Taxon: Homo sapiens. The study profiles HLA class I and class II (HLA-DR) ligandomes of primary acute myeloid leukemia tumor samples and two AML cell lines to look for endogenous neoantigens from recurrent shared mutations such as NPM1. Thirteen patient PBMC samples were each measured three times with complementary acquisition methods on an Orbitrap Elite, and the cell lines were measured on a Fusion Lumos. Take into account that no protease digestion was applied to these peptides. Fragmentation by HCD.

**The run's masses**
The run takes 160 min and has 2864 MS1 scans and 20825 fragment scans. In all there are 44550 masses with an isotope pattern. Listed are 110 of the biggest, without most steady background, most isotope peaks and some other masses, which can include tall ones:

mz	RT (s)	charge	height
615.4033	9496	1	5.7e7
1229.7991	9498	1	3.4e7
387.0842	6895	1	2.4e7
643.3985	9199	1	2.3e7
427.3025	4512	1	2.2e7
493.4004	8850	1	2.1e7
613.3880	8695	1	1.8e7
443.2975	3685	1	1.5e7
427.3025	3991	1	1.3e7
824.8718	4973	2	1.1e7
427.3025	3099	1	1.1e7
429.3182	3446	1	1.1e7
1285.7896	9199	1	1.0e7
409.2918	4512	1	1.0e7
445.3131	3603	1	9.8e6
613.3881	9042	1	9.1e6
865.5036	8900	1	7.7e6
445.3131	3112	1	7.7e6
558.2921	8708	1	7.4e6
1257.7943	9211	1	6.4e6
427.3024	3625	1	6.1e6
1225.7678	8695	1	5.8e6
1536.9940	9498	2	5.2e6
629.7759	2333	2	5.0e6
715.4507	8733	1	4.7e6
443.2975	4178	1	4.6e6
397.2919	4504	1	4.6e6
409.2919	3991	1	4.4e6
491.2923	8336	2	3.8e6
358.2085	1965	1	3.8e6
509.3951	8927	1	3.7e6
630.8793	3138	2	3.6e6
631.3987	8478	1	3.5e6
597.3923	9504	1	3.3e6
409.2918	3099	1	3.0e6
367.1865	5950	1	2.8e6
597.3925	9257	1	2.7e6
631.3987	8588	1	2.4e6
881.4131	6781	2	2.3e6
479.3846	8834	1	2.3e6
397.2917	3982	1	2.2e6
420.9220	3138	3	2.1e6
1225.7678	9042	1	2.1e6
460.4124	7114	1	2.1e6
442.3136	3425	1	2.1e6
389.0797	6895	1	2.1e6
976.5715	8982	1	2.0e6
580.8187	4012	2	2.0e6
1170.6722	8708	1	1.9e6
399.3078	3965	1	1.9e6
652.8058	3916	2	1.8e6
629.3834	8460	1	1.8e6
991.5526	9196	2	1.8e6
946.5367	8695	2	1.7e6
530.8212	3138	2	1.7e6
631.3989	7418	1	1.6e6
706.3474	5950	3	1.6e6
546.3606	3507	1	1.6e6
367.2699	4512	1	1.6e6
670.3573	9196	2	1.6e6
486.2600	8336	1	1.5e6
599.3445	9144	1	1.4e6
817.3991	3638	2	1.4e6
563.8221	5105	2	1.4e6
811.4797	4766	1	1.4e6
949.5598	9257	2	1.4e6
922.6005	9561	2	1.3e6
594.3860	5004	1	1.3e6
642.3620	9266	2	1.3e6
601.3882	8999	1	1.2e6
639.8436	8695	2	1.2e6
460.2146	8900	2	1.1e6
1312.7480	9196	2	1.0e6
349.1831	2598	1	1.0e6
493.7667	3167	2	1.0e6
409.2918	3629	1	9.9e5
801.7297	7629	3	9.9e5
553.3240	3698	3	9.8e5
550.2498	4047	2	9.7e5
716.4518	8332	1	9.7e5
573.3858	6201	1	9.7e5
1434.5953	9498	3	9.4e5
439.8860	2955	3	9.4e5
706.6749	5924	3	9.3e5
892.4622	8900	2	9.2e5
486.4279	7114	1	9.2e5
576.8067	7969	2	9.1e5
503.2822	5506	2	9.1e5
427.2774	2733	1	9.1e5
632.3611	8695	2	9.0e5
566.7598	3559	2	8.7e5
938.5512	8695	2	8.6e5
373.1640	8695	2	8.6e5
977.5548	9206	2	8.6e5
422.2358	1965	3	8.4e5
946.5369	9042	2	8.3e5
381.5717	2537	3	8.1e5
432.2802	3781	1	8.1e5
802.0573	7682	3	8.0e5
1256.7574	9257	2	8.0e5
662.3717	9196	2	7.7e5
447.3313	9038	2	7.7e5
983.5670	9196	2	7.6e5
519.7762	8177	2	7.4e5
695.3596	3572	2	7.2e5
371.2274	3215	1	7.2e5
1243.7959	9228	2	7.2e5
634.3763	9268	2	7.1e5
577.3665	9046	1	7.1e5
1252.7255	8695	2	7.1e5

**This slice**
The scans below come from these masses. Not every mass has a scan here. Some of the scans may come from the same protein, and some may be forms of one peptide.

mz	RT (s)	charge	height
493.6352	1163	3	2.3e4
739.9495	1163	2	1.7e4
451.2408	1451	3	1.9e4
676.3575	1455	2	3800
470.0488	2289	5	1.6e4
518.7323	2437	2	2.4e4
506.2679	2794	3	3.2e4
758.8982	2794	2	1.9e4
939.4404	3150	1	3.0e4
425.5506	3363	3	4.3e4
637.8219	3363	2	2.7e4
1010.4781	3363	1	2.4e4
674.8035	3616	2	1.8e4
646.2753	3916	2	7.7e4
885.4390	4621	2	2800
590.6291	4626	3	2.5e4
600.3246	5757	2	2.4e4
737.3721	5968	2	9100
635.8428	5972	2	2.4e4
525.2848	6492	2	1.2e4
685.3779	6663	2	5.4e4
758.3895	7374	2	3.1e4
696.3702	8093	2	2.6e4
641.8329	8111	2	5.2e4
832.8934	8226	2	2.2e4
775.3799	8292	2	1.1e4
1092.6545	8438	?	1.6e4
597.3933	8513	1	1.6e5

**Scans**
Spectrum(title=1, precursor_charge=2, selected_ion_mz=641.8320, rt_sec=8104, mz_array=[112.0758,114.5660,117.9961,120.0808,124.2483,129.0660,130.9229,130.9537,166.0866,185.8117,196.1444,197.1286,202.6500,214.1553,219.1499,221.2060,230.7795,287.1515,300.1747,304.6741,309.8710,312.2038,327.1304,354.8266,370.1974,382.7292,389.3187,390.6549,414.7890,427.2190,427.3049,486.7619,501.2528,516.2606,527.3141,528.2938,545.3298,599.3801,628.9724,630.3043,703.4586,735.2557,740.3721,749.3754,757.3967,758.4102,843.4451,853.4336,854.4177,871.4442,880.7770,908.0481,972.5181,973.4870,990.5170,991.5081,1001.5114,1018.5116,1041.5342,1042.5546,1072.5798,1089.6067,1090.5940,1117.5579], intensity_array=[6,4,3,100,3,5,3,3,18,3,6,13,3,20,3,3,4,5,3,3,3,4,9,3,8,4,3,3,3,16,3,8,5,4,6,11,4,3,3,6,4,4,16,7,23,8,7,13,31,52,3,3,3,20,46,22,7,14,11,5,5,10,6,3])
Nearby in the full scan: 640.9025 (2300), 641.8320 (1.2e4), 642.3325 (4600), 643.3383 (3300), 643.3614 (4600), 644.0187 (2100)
Peak identities: 166.0866 y1; 1041.5342 y8; 545.3298 b4; 757.3967 b6; 871.4442 b7; 1018.5116 b8; 1117.5579 b9; 527.3141 b4-H2O; 528.2938 b4-NH3; 740.3721 b6-NH3; 370.1974 b6-H2O²⁺; 853.4336 b7-H2O; 854.4177 b7-NH3; 427.2190 b7-H2O²⁺; 501.2528 b8-NH3²⁺; 214.1553 a2; 843.4451 a7; 990.5170 a8; 327.1304 int(PDN); 516.2606 int(FRPD); 120.0808 Imm-F
Suggested sequence: QIFRPDNFVF (confidence 0.99)

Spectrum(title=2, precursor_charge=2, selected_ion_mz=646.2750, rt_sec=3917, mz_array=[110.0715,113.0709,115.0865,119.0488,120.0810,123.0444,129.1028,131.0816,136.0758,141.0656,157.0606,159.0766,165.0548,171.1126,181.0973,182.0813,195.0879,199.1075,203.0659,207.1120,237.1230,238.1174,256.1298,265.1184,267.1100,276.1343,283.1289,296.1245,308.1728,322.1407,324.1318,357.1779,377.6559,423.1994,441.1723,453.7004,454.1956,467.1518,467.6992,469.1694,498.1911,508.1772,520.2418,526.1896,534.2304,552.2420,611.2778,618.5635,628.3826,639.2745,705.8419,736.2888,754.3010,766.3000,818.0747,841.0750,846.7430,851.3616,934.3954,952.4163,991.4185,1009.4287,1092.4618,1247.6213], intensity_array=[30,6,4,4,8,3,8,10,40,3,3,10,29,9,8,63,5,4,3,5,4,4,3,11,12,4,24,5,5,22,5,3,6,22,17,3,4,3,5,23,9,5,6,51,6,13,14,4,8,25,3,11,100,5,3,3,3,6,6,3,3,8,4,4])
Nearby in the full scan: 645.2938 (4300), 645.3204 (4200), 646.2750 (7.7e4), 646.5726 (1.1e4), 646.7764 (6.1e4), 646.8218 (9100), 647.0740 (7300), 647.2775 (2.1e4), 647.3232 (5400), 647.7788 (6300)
Peak identities: 182.0813 y1; 283.1289 y2; 203.0659 b2; 469.1694 b4; 526.1896 b5; 639.2745 b6; 754.3010 b7; 377.6559 b7²⁺; 851.3616 b8; 1009.4287 b10; 265.1184 y2-H2O; 322.1407 y3-H2O; 520.2418 y5-H2O; 508.1772 b5-H2O; 736.2888 b7-H2O; 934.3954 b9-H2O; 467.6992 b9-H2O²⁺; 991.4185 b10-H2O; 1092.4618 b11-H2O; 441.1723 a4; 611.2778 a6; 131.0816 int(TG-CO); 141.0656 int(TG-H2O); 159.0766 int(TG); 171.1126 int(GI); 181.0973 int(PT-H2O); 195.0879 int(HG); 199.1075 int(PT); 238.1174 int(PTG-H2O); 256.1298 int(PTG); 267.1100 int(EH); 308.1728 int(HGI); 324.1318 int(EHG); 357.1779 int(PTGT); 423.1994 int(HGID); 110.0715 Imm-H; 136.0758 Imm-Y
Suggested sequence: SDEHGIDPTGTY (confidence 0.99)

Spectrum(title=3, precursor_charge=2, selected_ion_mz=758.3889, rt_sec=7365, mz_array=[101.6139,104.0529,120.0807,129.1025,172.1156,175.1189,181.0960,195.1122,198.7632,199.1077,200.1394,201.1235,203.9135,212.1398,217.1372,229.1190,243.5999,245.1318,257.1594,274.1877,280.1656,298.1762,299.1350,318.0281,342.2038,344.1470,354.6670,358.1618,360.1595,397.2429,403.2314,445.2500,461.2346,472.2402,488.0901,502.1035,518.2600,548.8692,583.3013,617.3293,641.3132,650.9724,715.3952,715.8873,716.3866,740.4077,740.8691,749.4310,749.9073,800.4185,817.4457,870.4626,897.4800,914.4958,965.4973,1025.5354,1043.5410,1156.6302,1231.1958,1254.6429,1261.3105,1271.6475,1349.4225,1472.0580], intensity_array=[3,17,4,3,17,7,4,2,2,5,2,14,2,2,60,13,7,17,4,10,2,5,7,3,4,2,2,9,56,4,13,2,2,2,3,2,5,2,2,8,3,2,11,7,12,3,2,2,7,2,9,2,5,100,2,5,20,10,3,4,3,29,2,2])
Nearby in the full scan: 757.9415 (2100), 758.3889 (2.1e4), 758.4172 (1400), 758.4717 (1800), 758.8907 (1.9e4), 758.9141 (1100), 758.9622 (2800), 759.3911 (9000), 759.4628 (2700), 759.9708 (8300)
Peak identities: 175.1189 y1; 274.1877 y2; 403.2314 y3; 518.2600 y4; 617.3293 y5; 716.3866 y6; 817.4457 y7; 914.4958 y8; 1043.5410 y9; 1156.6302 y10; 1271.6475 y11; 245.1318 b2; 360.1595 b3; 257.1594 y2-NH3; 800.4185 y7-NH3; 897.4800 y8-NH3; 1025.5354 y9-H2O; 217.1372 a2; 181.0960 int(PT-H2O); 199.1077 int(PT); 201.1235 int(TV); 229.1190 int(ID); 280.1656 int(PTV-H2O); 298.1762 int(PTV); 342.2038 int(IDL); 344.1470 int(VDE); 358.1618 int(DLE); 397.2429 int(PTVV); 641.3132 int(PTVVDE); 104.0529 Imm-M
Suggested sequence: MIDLEPTVVDEVR (confidence 0.99)

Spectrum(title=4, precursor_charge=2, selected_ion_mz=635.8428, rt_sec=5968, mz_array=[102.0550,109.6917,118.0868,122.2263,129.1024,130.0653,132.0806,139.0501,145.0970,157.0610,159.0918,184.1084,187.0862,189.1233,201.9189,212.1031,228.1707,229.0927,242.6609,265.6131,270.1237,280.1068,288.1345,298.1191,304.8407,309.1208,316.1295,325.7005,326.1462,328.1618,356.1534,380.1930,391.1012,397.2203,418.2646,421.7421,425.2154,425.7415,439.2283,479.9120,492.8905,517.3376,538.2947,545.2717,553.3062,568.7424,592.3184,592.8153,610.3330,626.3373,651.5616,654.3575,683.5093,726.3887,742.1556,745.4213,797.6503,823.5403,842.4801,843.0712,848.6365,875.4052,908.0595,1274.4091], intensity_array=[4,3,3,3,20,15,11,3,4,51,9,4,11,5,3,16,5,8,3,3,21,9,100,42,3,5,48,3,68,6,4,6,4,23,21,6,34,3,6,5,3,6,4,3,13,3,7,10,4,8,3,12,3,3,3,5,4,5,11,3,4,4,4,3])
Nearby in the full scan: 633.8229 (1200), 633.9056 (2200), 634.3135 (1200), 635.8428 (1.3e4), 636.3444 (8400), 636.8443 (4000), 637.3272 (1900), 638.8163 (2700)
Peak identities: 118.0868 y1; 189.1233 y2; 418.2646 y4; 517.3376 y5; 745.4213 y7; 842.4801 y8; 421.7421 y8²⁺; 316.1295 b2; 298.1191 b2-H2O; 102.0550 a1; 288.1345 a2; 326.1462 int(PNN); 328.1618 int(NNV); 425.2154 int(PNNV); 439.2283 int(IPNN); 654.3575 int(PNNVKT); 159.0918 Imm-W
Suggested sequence: EWIPNNVKTAV (confidence 0.99)

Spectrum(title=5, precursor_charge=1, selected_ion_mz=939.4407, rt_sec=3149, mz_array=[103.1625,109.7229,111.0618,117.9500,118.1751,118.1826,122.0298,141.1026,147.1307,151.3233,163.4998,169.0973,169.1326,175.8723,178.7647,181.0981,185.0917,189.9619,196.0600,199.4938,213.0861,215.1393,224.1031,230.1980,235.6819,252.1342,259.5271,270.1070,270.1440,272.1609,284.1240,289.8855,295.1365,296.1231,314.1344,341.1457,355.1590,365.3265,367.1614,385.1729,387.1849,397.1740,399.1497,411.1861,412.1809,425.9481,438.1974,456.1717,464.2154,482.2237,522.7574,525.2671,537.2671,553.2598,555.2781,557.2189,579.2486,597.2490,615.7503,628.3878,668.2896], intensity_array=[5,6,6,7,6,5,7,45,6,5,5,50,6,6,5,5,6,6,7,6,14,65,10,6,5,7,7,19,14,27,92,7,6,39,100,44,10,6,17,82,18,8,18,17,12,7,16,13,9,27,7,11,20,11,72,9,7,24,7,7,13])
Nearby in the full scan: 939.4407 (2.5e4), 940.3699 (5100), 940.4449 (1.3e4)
Peak identities: 215.1393 y2; 272.1609 y3; 387.1849 y4; 555.2781 y6; 169.0973 b2; 270.1440 b3; 385.1729 b4; 482.2237 b5; 553.2598 b6; 668.2896 b7; 537.2671 y6-H2O; 464.2154 b5-H2O; 141.1026 a2; 525.2671 a6; 185.0917 int(DP-CO); 213.0861 int(DP); 270.1070 int(DGP); 284.1240 int(DPA); 296.1231 int(PTD-H2O); 314.1344 int(PTD); 341.1457 int(PADG); 399.1497 int(DPAD); 411.1861 int(PTDP); 438.1974 int(PADGP); 597.2490 int(PTDPAD)
Suggested sequence: APTDPADGPV (confidence 0.99)

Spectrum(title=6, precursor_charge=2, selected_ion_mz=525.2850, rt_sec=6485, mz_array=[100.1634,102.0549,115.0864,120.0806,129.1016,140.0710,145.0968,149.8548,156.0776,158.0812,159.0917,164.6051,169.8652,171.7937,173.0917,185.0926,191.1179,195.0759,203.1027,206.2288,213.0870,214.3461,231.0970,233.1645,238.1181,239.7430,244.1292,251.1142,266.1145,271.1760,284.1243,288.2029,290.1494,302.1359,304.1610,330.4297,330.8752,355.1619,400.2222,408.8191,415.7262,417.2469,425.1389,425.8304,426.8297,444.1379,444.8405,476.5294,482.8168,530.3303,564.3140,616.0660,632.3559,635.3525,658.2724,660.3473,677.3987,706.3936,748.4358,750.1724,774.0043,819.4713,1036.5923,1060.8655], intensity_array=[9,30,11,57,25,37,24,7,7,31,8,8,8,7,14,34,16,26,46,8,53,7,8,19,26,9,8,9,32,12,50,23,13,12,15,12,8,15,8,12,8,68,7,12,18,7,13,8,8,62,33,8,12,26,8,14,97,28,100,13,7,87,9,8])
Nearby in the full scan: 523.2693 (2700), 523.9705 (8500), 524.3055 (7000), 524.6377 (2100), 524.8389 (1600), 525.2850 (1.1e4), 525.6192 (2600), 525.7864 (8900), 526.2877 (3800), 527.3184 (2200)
Peak identities: 288.2029 y2; 417.2469 y3; 530.3303 y4; 677.3987 y5; 748.4358 y6; 819.4713 y7; 231.0970 b2; 302.1359 b3; 271.1760 y2-NH3; 400.2222 y3-NH3; 213.0870 b2-H2O; 284.1243 b3-H2O; 355.1619 b4-H2O; 102.0549 a1; 203.1027 a2; 145.0968 int(TA-CO); 173.0917 int(TA); 244.1292 int(TAA); 290.1494 int(AAF); 120.0806 Imm-F
Suggested sequence: ETAAFIERL (confidence 0.99)

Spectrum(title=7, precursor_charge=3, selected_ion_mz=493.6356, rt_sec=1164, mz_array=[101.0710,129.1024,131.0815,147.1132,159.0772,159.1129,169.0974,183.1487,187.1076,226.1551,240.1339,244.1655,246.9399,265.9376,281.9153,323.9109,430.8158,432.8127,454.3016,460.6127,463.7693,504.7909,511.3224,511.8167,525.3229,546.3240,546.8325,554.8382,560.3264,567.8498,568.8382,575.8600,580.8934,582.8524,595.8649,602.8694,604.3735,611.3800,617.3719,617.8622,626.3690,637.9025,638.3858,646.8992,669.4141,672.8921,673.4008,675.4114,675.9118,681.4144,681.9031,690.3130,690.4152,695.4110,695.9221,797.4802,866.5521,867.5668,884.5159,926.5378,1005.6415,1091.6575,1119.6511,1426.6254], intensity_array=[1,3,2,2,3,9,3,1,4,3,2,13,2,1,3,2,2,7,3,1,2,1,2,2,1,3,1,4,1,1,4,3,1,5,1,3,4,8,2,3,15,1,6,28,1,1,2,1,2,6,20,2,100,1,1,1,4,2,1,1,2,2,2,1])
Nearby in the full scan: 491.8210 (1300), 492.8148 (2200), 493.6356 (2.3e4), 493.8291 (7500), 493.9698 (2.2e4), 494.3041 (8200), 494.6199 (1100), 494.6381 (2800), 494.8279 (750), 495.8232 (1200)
Peak identities: 147.1132 y1; 244.1655 y2; 454.3016 y4; 866.5521 y8; 575.8600 y10²⁺; 611.3800 y11²⁺; 646.8992 y12²⁺; 690.4152 y13²⁺; 460.6127 y13³⁺; 187.1076 b2; 129.1024 y1-H2O; 226.1551 y2-H2O; 602.8694 y11-NH3²⁺; 638.3858 y12-NH3²⁺; 681.4144 y13-H2O²⁺; 681.9031 y13-NH3²⁺; 169.0974 b2-H2O; 240.1339 b3-H2O; 504.7909 b10-NH3²⁺; 159.1129 a2; 131.0815 int(SA-CO); 159.0772 int(SA); 101.0710 Imm-Q
Suggested sequence: VSAAQRGKARPLPK (confidence 0.99)

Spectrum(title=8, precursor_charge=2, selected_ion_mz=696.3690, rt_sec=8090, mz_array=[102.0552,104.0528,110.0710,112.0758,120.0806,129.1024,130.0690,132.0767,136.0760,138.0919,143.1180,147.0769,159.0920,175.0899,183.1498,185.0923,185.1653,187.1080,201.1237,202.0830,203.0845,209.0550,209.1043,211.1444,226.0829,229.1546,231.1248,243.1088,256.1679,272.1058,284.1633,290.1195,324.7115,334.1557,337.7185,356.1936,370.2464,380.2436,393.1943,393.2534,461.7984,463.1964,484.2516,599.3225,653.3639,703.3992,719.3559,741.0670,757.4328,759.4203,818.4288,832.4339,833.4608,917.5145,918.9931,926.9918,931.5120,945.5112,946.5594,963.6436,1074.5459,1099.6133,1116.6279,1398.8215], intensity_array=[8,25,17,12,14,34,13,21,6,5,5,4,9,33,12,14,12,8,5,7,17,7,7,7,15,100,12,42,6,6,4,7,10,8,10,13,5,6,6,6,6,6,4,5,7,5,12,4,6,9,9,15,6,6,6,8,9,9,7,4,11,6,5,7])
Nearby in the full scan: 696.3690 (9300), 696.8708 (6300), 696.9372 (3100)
Peak identities: 243.1088 b2; 356.1936 b3; 484.2516 b5; 759.4203 b7; 945.5112 b8; 1074.5459 b9; 201.1237 y2-H2O; 226.0829 b2-NH3; 102.0552 Imm-E; 120.0806 Imm-F; 159.0920 Imm-W
Suggested sequence: NQIGAKFWEVIS (confidence 0.85)

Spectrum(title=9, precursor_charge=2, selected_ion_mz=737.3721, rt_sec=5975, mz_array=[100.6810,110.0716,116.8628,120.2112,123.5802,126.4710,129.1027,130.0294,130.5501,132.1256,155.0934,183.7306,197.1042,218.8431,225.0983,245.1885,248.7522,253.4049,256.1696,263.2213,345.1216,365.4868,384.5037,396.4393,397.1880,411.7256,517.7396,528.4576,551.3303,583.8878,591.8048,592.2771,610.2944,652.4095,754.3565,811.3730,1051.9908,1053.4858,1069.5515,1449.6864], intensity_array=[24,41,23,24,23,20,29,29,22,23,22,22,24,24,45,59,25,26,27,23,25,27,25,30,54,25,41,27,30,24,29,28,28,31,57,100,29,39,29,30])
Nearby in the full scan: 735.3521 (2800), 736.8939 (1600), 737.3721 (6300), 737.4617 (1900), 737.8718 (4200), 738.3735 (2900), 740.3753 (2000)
Peak identities: 245.1885 y2; 225.0983 b2; 610.2944 b7; 754.3565 b9; 811.3730 b10; 592.2771 b7-H2O; 397.1880 b10-H2O²⁺; 197.1042 a2; 110.0716 Imm-H
Suggested sequence: HSLGGGTGSGM[Oxidation]GTLLI (confidence 0.45); HSLGGGTGSGM[Oxidation]GTLLL (confidence 0.45)
These differ only by I and L, which have the same mass.

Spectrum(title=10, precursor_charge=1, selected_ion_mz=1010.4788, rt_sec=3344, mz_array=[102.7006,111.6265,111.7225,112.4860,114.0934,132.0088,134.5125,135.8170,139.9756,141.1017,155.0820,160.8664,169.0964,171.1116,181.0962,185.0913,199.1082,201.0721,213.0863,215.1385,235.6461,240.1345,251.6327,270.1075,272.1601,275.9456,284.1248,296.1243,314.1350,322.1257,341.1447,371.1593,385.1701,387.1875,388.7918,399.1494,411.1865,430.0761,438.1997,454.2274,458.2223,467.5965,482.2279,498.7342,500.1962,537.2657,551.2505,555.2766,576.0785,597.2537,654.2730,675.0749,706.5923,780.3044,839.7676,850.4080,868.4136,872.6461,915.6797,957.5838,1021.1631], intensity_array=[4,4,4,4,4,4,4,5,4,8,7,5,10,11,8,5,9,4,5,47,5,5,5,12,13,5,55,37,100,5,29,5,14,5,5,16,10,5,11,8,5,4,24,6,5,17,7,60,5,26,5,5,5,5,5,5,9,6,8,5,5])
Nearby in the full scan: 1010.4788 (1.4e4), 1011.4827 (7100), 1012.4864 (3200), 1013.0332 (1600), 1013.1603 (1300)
Against scan 5, the neutral mass is about 71.04 Da heavier. The peaks in common include that scan's y2, y3, y4 and y6. Moved by the same mass: scan 5's b2 to 240.1345 (b3 here).
Peak identities: 215.1385 y2; 272.1601 y3; 387.1875 y4; 458.2223 y5; 555.2766 y6; 240.1345 b3; 537.2657 y6-H2O; 438.1997 b5-H2O; 270.1075 int(DGP); 284.1248 int(DPA); 296.1243 int(PTD-H2O); 314.1350 int(PTD); 341.1447 int(PADG); 385.1701 int(APTD); 399.1494 int(DPAD); 411.1865 int(PTDP); 597.2537 int(PTDPAD)
Suggested sequence: AAPTDPADGPV (confidence 0.99)

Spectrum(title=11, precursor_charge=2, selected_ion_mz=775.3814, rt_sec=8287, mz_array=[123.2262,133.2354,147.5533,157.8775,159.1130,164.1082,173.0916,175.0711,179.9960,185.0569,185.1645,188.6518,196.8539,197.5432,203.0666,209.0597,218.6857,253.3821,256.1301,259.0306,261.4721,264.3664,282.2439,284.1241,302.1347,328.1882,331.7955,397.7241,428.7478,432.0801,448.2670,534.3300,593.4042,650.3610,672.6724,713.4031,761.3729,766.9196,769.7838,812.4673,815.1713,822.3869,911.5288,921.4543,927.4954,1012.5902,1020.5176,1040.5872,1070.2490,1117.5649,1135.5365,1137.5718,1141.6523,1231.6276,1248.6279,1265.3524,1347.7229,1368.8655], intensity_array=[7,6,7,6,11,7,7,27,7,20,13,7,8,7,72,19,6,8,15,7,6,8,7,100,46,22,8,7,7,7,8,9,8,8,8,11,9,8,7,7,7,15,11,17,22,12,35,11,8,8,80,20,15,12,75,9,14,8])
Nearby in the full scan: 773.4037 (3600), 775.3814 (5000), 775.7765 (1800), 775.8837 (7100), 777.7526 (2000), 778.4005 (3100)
Peak identities: 209.0597 y2; 822.3869 y7; 921.4543 y8; 1020.5176 y9; 1135.5365 y10; 1248.6279 y11; 203.0666 b2; 302.1347 b3; 1012.5902 b9; 185.0569 b2-H2O; 284.1241 b3-H2O; 175.0711 a2; 328.1882 int(VLD)
Suggested sequence: DSVLDVVRKEAESC (confidence 0.99)

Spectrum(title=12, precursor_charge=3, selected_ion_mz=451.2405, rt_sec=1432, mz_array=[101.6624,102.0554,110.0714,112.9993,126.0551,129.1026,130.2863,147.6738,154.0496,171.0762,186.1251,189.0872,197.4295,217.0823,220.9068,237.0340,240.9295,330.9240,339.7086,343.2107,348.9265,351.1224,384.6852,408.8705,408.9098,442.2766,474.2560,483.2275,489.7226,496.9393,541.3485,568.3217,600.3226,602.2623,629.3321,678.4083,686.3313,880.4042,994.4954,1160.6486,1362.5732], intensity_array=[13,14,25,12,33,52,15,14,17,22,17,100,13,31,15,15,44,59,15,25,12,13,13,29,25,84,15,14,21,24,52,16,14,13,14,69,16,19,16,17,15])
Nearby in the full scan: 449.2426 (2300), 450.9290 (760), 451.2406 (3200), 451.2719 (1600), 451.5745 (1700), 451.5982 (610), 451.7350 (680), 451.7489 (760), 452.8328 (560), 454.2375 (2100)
Peak identities: 442.2766 y4; 541.3485 y5; 678.4083 y6; 339.7086 y6²⁺; 568.3217 y11²⁺; 217.0823 b2; 189.0872 a2; 102.0554 Imm-E; 110.0714 Imm-H
Suggested sequence: SETGNGKHVPRAV (confidence 0.90)

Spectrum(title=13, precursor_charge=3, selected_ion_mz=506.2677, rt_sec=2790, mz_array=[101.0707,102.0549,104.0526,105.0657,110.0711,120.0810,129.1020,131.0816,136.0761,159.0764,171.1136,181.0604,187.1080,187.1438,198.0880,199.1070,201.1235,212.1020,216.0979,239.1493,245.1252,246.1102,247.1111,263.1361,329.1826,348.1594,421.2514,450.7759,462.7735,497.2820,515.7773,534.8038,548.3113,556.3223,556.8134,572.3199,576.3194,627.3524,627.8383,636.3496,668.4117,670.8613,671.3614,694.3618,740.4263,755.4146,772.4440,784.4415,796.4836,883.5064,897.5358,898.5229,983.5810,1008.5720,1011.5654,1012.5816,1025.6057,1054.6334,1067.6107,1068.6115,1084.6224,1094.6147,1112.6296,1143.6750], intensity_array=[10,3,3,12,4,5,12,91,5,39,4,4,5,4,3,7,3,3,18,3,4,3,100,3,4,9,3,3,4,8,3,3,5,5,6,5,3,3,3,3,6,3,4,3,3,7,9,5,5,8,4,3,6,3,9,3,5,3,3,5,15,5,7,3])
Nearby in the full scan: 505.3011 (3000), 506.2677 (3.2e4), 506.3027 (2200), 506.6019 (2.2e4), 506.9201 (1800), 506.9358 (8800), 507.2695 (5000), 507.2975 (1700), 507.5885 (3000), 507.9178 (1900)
Peak identities: 216.0979 b2; 329.1826 b3; 556.3223 b5; 627.3524 b6; 755.4146 b7; 883.5064 b8; 1011.5654 b9; 1112.6296 b10; 556.8134 b10²⁺; 670.8613 b12²⁺; 159.0764 y2-H2O; 198.0880 b2-H2O; 497.2820 b9-H2O²⁺; 1094.6147 b10-H2O; 983.5810 a9; 1084.6224 a10; 101.0707 Imm-Q; 104.0526 Imm-M; 671.3614 b12²⁺+i
Suggested sequence: SQLARAQKQTPMAS (confidence 0.99)

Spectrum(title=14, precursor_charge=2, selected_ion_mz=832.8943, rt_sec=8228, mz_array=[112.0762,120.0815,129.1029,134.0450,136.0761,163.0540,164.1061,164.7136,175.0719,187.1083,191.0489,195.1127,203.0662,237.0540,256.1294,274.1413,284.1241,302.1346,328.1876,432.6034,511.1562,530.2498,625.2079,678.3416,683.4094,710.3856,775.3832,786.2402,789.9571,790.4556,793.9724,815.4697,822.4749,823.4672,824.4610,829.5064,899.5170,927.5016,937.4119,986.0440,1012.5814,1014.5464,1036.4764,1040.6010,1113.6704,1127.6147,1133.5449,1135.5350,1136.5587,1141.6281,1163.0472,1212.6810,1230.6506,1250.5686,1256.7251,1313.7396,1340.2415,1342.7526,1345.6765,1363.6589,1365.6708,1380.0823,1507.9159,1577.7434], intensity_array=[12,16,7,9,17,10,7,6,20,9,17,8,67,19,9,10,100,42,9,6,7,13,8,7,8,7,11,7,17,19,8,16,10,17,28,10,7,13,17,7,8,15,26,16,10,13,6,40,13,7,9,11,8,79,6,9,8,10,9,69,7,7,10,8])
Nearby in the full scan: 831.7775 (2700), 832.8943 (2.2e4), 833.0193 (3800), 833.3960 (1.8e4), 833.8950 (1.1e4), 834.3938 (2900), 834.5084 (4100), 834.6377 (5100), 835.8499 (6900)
Relative to scan 11, this peptide measures about 115.03 Da heavier. The peaks in common include that scan's b2, b3 and b9. Moved by the same mass: that scan's y7 to 937.4119 (y8 here), y8 to 1036.4764 (y9 here), y9 to 1135.5350 (y10 here), y10 to 1250.5686 (y11 here), y11 to 1363.6589 (y12 here).
Peak identities: 134.0450 y1; 237.0540 y2; 937.4119 y8; 1036.4764 y9; 1135.5350 y10; 1250.5686 y11; 1363.6589 y12; 775.3832 y14²⁺; 203.0662 b2; 302.1346 b3; 530.2498 b5; 1012.5814 b9; 1141.6281 b10; 1212.6810 b11; 284.1241 b3-H2O; 710.3856 b7-H2O; 175.0719 a2; 274.1413 a3; 163.0540 int(SC-CO); 187.1083 int(SV); 191.0489 int(SC); 328.1876 int(VLD)
Suggested sequence: DSVLDVVRKEAESCD (confidence 0.99)

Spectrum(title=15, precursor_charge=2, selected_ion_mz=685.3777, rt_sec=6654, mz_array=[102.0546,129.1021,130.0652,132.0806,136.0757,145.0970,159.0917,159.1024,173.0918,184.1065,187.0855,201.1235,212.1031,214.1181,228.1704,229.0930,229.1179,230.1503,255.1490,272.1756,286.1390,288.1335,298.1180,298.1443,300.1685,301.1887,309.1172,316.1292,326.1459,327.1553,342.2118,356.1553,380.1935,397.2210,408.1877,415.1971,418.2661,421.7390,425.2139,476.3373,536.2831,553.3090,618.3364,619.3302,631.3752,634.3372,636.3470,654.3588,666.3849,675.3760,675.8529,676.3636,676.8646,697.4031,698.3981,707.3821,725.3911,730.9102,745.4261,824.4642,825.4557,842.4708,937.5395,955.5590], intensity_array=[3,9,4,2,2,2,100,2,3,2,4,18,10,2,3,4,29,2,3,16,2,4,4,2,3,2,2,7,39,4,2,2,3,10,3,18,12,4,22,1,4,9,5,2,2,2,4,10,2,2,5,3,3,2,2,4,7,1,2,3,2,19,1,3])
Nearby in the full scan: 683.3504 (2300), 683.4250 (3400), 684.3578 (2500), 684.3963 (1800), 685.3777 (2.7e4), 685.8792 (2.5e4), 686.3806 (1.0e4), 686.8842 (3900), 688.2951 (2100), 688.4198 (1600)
Relative to scan 4, this peptide measures about 99.07 Da heavier. Recurring here: that scan's y4, y7, y8 and y8²⁺. Shifted by that mass: that scan's b2 to 415.1971 (b3 here).
Peak identities: 418.2661 y4; 631.3752 y6; 745.4261 y7; 842.4708 y8; 421.7390 y8²⁺; 955.5590 y9; 229.1179 b2; 415.1971 b3; 824.4642 y8-H2O; 937.5395 y9-H2O; 201.1235 a2; 676.8646 prec-NH3²⁺; 145.0970 int(TA-CO); 173.0918 int(TA); 184.1065 int(PN-CO); 212.1031 int(PN); 214.1181 int(NV); 228.1704 int(VK); 229.0930 int(NN); 230.1503 int(KT); 272.1756 int(WI-CO); 288.1335 int(EW-CO); 298.1180 int(EW-H2O); 300.1685 int(WI); 301.1887 int(KTA); 316.1292 int(EW); 326.1459 int(PNN); 342.2118 int(NVK); 397.2210 int(WIP); 425.2139 int(PNNV); 553.3090 int(PNNVK); 654.3588 int(PNNVKT); 102.0546 Imm-E; 159.0917 Imm-W
Suggested sequence: VEWIPNNVKTAV (confidence 0.99)

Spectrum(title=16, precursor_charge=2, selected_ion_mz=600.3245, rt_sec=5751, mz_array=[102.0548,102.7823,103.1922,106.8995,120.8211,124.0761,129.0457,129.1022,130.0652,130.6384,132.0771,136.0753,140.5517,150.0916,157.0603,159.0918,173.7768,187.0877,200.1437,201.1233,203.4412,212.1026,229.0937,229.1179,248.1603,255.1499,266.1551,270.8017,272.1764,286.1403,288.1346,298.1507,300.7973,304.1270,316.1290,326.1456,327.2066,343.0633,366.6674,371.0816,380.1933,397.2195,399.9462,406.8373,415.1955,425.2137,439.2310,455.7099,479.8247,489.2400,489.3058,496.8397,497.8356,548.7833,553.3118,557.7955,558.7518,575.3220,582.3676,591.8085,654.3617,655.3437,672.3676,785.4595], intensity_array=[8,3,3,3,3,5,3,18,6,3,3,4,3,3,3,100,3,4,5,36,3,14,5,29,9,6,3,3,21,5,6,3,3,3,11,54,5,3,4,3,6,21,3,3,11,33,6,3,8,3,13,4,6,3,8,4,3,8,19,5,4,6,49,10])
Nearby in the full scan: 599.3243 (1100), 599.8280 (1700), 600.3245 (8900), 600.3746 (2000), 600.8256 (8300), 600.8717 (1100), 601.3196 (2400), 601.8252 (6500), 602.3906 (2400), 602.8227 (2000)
Against scan 15, this peptide measures about 170.11 Da lighter. Shared peaks include scan 15's b2 and b3. Shifted by that mass: that scan's y4 to 248.1603 (y2 here), y7 to 575.3220 (y5 here), y8 to 672.3676 (y6 here), y9 to 785.4595 (y7 here).
Peak identities: 248.1603 y2; 575.3220 y5; 672.3676 y6; 785.4595 y7; 229.1179 b2; 415.1955 b3; 102.0548 y1-H2O; 654.3617 y6-H2O; 655.3437 y6-NH3; 201.1233 a2; 591.8085 prec-NH3²⁺; 212.1026 int(PN); 229.0937 int(NN); 288.1346 int(EW-CO); 316.1290 int(EW); 326.1456 int(PNN); 425.2137 int(PNNV); 439.2310 int(IPNN); 553.3118 int(PNNVK); 159.0918 Imm-W
Suggested sequence: VEWIPNNVKT (confidence 0.99)

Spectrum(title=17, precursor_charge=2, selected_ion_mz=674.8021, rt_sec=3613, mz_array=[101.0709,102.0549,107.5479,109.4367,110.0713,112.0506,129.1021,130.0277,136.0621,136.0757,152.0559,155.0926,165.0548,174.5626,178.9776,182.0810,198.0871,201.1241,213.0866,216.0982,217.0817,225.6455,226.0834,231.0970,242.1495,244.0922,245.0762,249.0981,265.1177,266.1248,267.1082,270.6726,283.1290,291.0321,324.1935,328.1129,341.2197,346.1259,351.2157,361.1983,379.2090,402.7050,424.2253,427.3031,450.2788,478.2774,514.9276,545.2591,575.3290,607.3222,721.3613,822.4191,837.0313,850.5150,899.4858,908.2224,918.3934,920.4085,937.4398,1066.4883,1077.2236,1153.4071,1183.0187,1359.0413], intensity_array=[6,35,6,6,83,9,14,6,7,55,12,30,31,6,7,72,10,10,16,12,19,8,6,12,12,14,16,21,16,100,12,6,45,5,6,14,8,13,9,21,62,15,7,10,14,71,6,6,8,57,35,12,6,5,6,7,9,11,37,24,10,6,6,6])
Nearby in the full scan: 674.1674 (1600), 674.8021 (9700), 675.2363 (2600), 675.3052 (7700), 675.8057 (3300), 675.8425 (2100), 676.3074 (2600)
Peak identities: 182.0810 y1; 283.1290 y2; 266.1248 b2; 379.2090 b3; 478.2774 b4; 607.3222 b5; 721.3613 b6; 822.4191 b7; 937.4398 b8; 1066.4883 b9; 265.1177 y2-H2O; 249.0981 b2-NH3; 361.1983 b3-H2O; 402.7050 b7-H2O²⁺; 920.4085 b8-NH3; 351.2157 a3; 198.0871 int(NT-H2O); 213.0866 int(ET-H2O); 216.0982 int(NT); 217.0817 int(TD); 226.0834 int(EN-H2O); 231.0970 int(ET); 242.1495 int(QL); 244.0922 int(EN); 245.0762 int(DE); 328.1129 int(TDE-H2O); 341.2197 int(QLV); 346.1259 int(TDE); 101.0709 Imm-Q; 102.0549 Imm-E; 110.0713 Imm-H; 136.0757 Imm-Y
Suggested sequence: HQLVENTDETY (confidence 0.99)

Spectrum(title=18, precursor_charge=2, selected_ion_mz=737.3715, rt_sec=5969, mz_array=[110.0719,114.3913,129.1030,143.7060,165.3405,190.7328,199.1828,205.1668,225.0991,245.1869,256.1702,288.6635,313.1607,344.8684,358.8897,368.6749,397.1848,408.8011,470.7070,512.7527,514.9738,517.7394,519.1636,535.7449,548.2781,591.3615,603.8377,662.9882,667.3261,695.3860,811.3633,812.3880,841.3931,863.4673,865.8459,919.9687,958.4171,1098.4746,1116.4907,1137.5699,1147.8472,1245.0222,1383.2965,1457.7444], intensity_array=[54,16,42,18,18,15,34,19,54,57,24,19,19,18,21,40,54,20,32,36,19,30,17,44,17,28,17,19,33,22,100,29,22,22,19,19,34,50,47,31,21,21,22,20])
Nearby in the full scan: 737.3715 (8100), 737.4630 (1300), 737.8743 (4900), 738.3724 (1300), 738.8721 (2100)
Peak identities: 245.1869 y2; 225.0991 b2; 667.3261 b8; 811.3633 b10; 958.4171 b11; 1116.4907 b13; 368.6749 b9-H2O²⁺; 397.1848 b10-H2O²⁺; 470.7070 b11-H2O²⁺; 1098.4746 b13-H2O; 110.0719 Imm-H
Suggested sequence: HSLGGGTGSGM[Oxidation]GTLLI (confidence 0.45); HSLGGGTGSGM[Oxidation]GTLLL (confidence 0.45)
These differ only by I and L, which have the same mass.

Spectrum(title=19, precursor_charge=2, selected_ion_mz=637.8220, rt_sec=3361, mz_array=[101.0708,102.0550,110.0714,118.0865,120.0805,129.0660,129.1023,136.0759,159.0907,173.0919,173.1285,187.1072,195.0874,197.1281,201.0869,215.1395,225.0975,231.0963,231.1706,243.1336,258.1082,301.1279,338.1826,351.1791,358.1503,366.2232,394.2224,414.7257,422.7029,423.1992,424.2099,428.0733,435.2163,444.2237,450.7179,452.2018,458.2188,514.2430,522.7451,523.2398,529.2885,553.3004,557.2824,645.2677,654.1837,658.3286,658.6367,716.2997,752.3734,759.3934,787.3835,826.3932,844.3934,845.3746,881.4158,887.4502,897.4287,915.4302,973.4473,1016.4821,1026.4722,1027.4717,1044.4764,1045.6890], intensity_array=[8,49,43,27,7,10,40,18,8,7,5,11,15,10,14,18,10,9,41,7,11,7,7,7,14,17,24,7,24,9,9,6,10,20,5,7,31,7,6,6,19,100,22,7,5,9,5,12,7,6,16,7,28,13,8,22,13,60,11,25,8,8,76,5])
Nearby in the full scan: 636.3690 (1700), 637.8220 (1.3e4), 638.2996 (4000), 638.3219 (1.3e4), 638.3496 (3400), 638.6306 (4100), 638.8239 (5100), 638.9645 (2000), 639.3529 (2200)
Peak identities: 118.0865 y1; 231.1706 y2; 881.4158 y8; 394.2224 b4; 557.2824 b5; 658.3286 b6; 787.3835 b7; 844.3934 b8; 422.7029 b8²⁺; 915.4302 b9; 458.2188 b9²⁺; 1044.4764 b10; 522.7451 b10²⁺; 826.3932 b8-H2O; 897.4287 b9-H2O; 1026.4722 b10-H2O; 366.2232 a4; 529.2885 a5; 1016.4821 a10; 101.0708 int(GA-CO); 129.0660 int(GA); 173.0919 int(AE-CO); 195.0874 int(GH); 201.0869 int(AE); 215.1395 int(EL-CO); 231.0963 int(TE); 243.1336 int(EL); 258.1082 int(EGA); 301.1279 int(HY); 358.1503 int(GHY); 102.0550 Imm-E; 110.0714 Imm-H; 136.0759 Imm-Y; 1027.4717 b10-H2O+i
Suggested sequence: AKGHYTEGAELV (confidence 0.98)

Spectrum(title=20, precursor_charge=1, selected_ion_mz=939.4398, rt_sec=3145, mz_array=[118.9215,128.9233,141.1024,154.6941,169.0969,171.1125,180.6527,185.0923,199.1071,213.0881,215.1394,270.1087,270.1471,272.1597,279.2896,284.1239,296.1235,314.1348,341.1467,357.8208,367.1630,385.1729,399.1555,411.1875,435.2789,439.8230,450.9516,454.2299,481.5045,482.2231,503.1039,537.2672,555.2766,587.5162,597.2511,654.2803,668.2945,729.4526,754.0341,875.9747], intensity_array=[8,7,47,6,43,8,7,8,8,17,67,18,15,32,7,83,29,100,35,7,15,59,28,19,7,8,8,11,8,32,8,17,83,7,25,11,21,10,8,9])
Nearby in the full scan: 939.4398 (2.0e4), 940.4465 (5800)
Same precursor as scan 5 and at about the same time. Recurring here: that scan's b2, b3, b4, b5, b7, y2, y3 and y6.
Peak identities: 215.1394 y2; 272.1597 y3; 555.2766 y6; 169.0969 b2; 270.1471 b3; 385.1729 b4; 482.2231 b5; 668.2945 b7; 537.2672 y6-H2O; 141.1024 a2; 454.2299 a5; 171.1125 int(PT-CO); 185.0923 int(DP-CO); 199.1071 int(PT); 213.0881 int(DP); 270.1087 int(DGP); 284.1239 int(DPA); 296.1235 int(PTD-H2O); 314.1348 int(PTD); 341.1467 int(PADG); 411.1875 int(PTDP); 597.2511 int(PTDPAD)
Suggested sequence: APTDPADGPV (confidence 0.99)

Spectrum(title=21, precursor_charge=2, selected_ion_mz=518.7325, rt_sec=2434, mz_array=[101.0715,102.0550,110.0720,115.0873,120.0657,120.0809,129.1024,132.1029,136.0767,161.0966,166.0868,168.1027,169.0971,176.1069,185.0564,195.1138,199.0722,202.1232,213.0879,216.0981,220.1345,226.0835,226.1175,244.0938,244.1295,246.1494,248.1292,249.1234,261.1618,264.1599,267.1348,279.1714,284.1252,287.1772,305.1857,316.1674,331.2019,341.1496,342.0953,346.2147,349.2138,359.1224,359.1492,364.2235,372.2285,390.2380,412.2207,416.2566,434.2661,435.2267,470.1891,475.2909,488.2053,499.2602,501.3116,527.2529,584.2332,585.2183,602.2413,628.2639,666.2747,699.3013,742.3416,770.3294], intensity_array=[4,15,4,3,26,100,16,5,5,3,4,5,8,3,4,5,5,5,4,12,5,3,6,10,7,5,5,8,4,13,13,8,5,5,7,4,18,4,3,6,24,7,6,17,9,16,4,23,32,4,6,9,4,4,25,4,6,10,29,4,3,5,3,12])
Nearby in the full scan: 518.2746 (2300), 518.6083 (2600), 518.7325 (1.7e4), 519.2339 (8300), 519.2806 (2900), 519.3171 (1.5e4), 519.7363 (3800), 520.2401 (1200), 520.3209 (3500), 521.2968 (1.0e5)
Peak identities: 120.0657 y1; 267.1348 y2; 435.2267 y4; 244.0938 b2; 359.1224 b3; 602.2413 b5; 699.3013 b6; 770.3294 b7; 102.0550 y1-H2O; 249.1234 y2-H2O; 226.0835 b2-H2O; 342.0953 b3-NH3; 470.1891 b4-NH3; 584.2332 b5-H2O; 585.2183 b5-NH3; 341.1496 b6-H2O²⁺; 216.0981 a2; 742.3416 a7; 169.0971 int(PA); 213.0879 int(DP); 244.1295 int(DK); 284.1252 int(DPA); 316.1674 int(PAF); 412.2207 int(KDPA); 120.0809 Imm-F
Suggested sequence: NEDKDPAFT (confidence 0.99)

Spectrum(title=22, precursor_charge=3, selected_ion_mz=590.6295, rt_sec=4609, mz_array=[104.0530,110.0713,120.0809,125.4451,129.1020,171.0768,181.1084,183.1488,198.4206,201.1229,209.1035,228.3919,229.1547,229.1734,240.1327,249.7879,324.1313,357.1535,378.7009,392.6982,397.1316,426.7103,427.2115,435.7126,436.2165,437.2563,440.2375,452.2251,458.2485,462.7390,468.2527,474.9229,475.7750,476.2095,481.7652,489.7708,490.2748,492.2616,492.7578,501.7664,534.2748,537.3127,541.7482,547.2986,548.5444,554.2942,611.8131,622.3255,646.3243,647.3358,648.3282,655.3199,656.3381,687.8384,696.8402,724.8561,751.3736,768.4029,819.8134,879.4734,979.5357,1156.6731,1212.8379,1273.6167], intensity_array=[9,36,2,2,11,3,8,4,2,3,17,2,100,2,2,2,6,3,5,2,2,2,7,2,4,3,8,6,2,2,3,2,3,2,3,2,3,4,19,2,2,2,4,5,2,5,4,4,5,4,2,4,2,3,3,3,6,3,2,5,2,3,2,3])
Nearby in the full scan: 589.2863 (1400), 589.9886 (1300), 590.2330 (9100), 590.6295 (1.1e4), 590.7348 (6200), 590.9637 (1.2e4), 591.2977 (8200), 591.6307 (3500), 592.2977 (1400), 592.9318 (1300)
Peak identities: 229.1547 y2; 209.1035 b2; 324.1313 b3; 452.2251 b4; 622.3255 b6; 751.3736 b7; 879.4734 b8; 440.2375 b8²⁺; 489.7708 b9²⁺; 554.2942 b10²⁺; 611.8131 b11²⁺; 655.3199 b12²⁺; 547.2986 b5-H2O; 646.3243 b12-H2O²⁺; 696.8402 b13-H2O²⁺; 181.1084 a2; 104.0530 Imm-M; 110.0713 Imm-H
Suggested sequence: HADKLGEKVEDSTMPI (confidence 0.99)

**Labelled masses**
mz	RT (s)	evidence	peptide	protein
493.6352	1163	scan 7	VSAAQRGKARPLPK	HP1BP3
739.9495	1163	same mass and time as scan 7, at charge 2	VSAAQRGKARPLPK	HP1BP3
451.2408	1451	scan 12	SETGNGKHVPRAV	TUBA8
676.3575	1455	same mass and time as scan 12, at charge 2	SETGNGKHVPRAV	TUBA8
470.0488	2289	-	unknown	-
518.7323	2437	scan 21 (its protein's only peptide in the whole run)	NEDKDPAFT	CRISP3 (rests on one peptide)
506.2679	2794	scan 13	SQLARAQKQTPMAS	HP1BP3
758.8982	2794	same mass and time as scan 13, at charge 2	SQLARAQKQTPMAS	HP1BP3
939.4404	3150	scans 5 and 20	APTDPADGPV	PLP2
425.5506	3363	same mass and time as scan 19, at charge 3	AKGHYTEGAELV	TUBB (or a close relative)
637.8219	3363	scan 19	AKGHYTEGAELV	TUBB (or a close relative)
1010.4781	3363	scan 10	AAPTDPADGPV	PLP2
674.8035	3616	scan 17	HQLVENTDETY	TUBB (or a close relative)
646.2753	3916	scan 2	SDEHGIDPTGTY	TUBB (or a close relative)
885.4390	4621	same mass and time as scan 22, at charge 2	HADKLGEKVEDSTMPI	HP1BP3
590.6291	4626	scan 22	HADKLGEKVEDSTMPI	HP1BP3
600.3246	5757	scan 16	VEWIPNNVKT	TUBB (or a close relative)
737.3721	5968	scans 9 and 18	HSLGGGTGSGM[Oxidation]GTLLI (I or L uncertain)	TUBB (or a close relative)
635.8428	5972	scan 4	EWIPNNVKTAV	TUBB (or a close relative)
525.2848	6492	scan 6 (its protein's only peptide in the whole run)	ETAAFIERL	EMC10 (rests on one peptide)
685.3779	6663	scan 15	VEWIPNNVKTAV	TUBB (or a close relative)
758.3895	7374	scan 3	MIDLEPTVVDEVR	TUBA8
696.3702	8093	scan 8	NQIGAKFWEVIS	TUBB (or a close relative)
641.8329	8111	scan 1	QIFRPDNFVF	TUBB (or a close relative)
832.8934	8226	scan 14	DSVLDVVRKEAESCD	TUBB (or a close relative)
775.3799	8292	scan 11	DSVLDVVRKEAESC	TUBB (or a close relative)
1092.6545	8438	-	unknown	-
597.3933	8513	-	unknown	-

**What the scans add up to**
- Scans 1, 2, 4, 8, 9, 11, 14, 15, 16, 17, 18 and 19: 11 peptides of Tubulin beta chain (TUBB, P07437). These scans cover residues 14-36, 83-92, 102-128, 137-152, 190-200 and 342-353 of its 444 residues. Each could also come from a close relative.
- Scans 3 and 12: 2 peptides of Tubulin alpha-8 chain (TUBA8, Q9NY65). These scans cover residues 54-79 of its 449 residues.
- Scans 5, 10 and 20: 2 peptides of Proteolipid protein 2 (PLP2, Q04941). These scans cover residues 142-152 of its 152 residues.
- Scans 7, 13 and 22: 3 peptides of Heterochromatin protein 1-binding protein 3 (HP1BP3, Q5SSJ5). These scans cover residues 26-41, 142-155 and 483-496 of its 553 residues.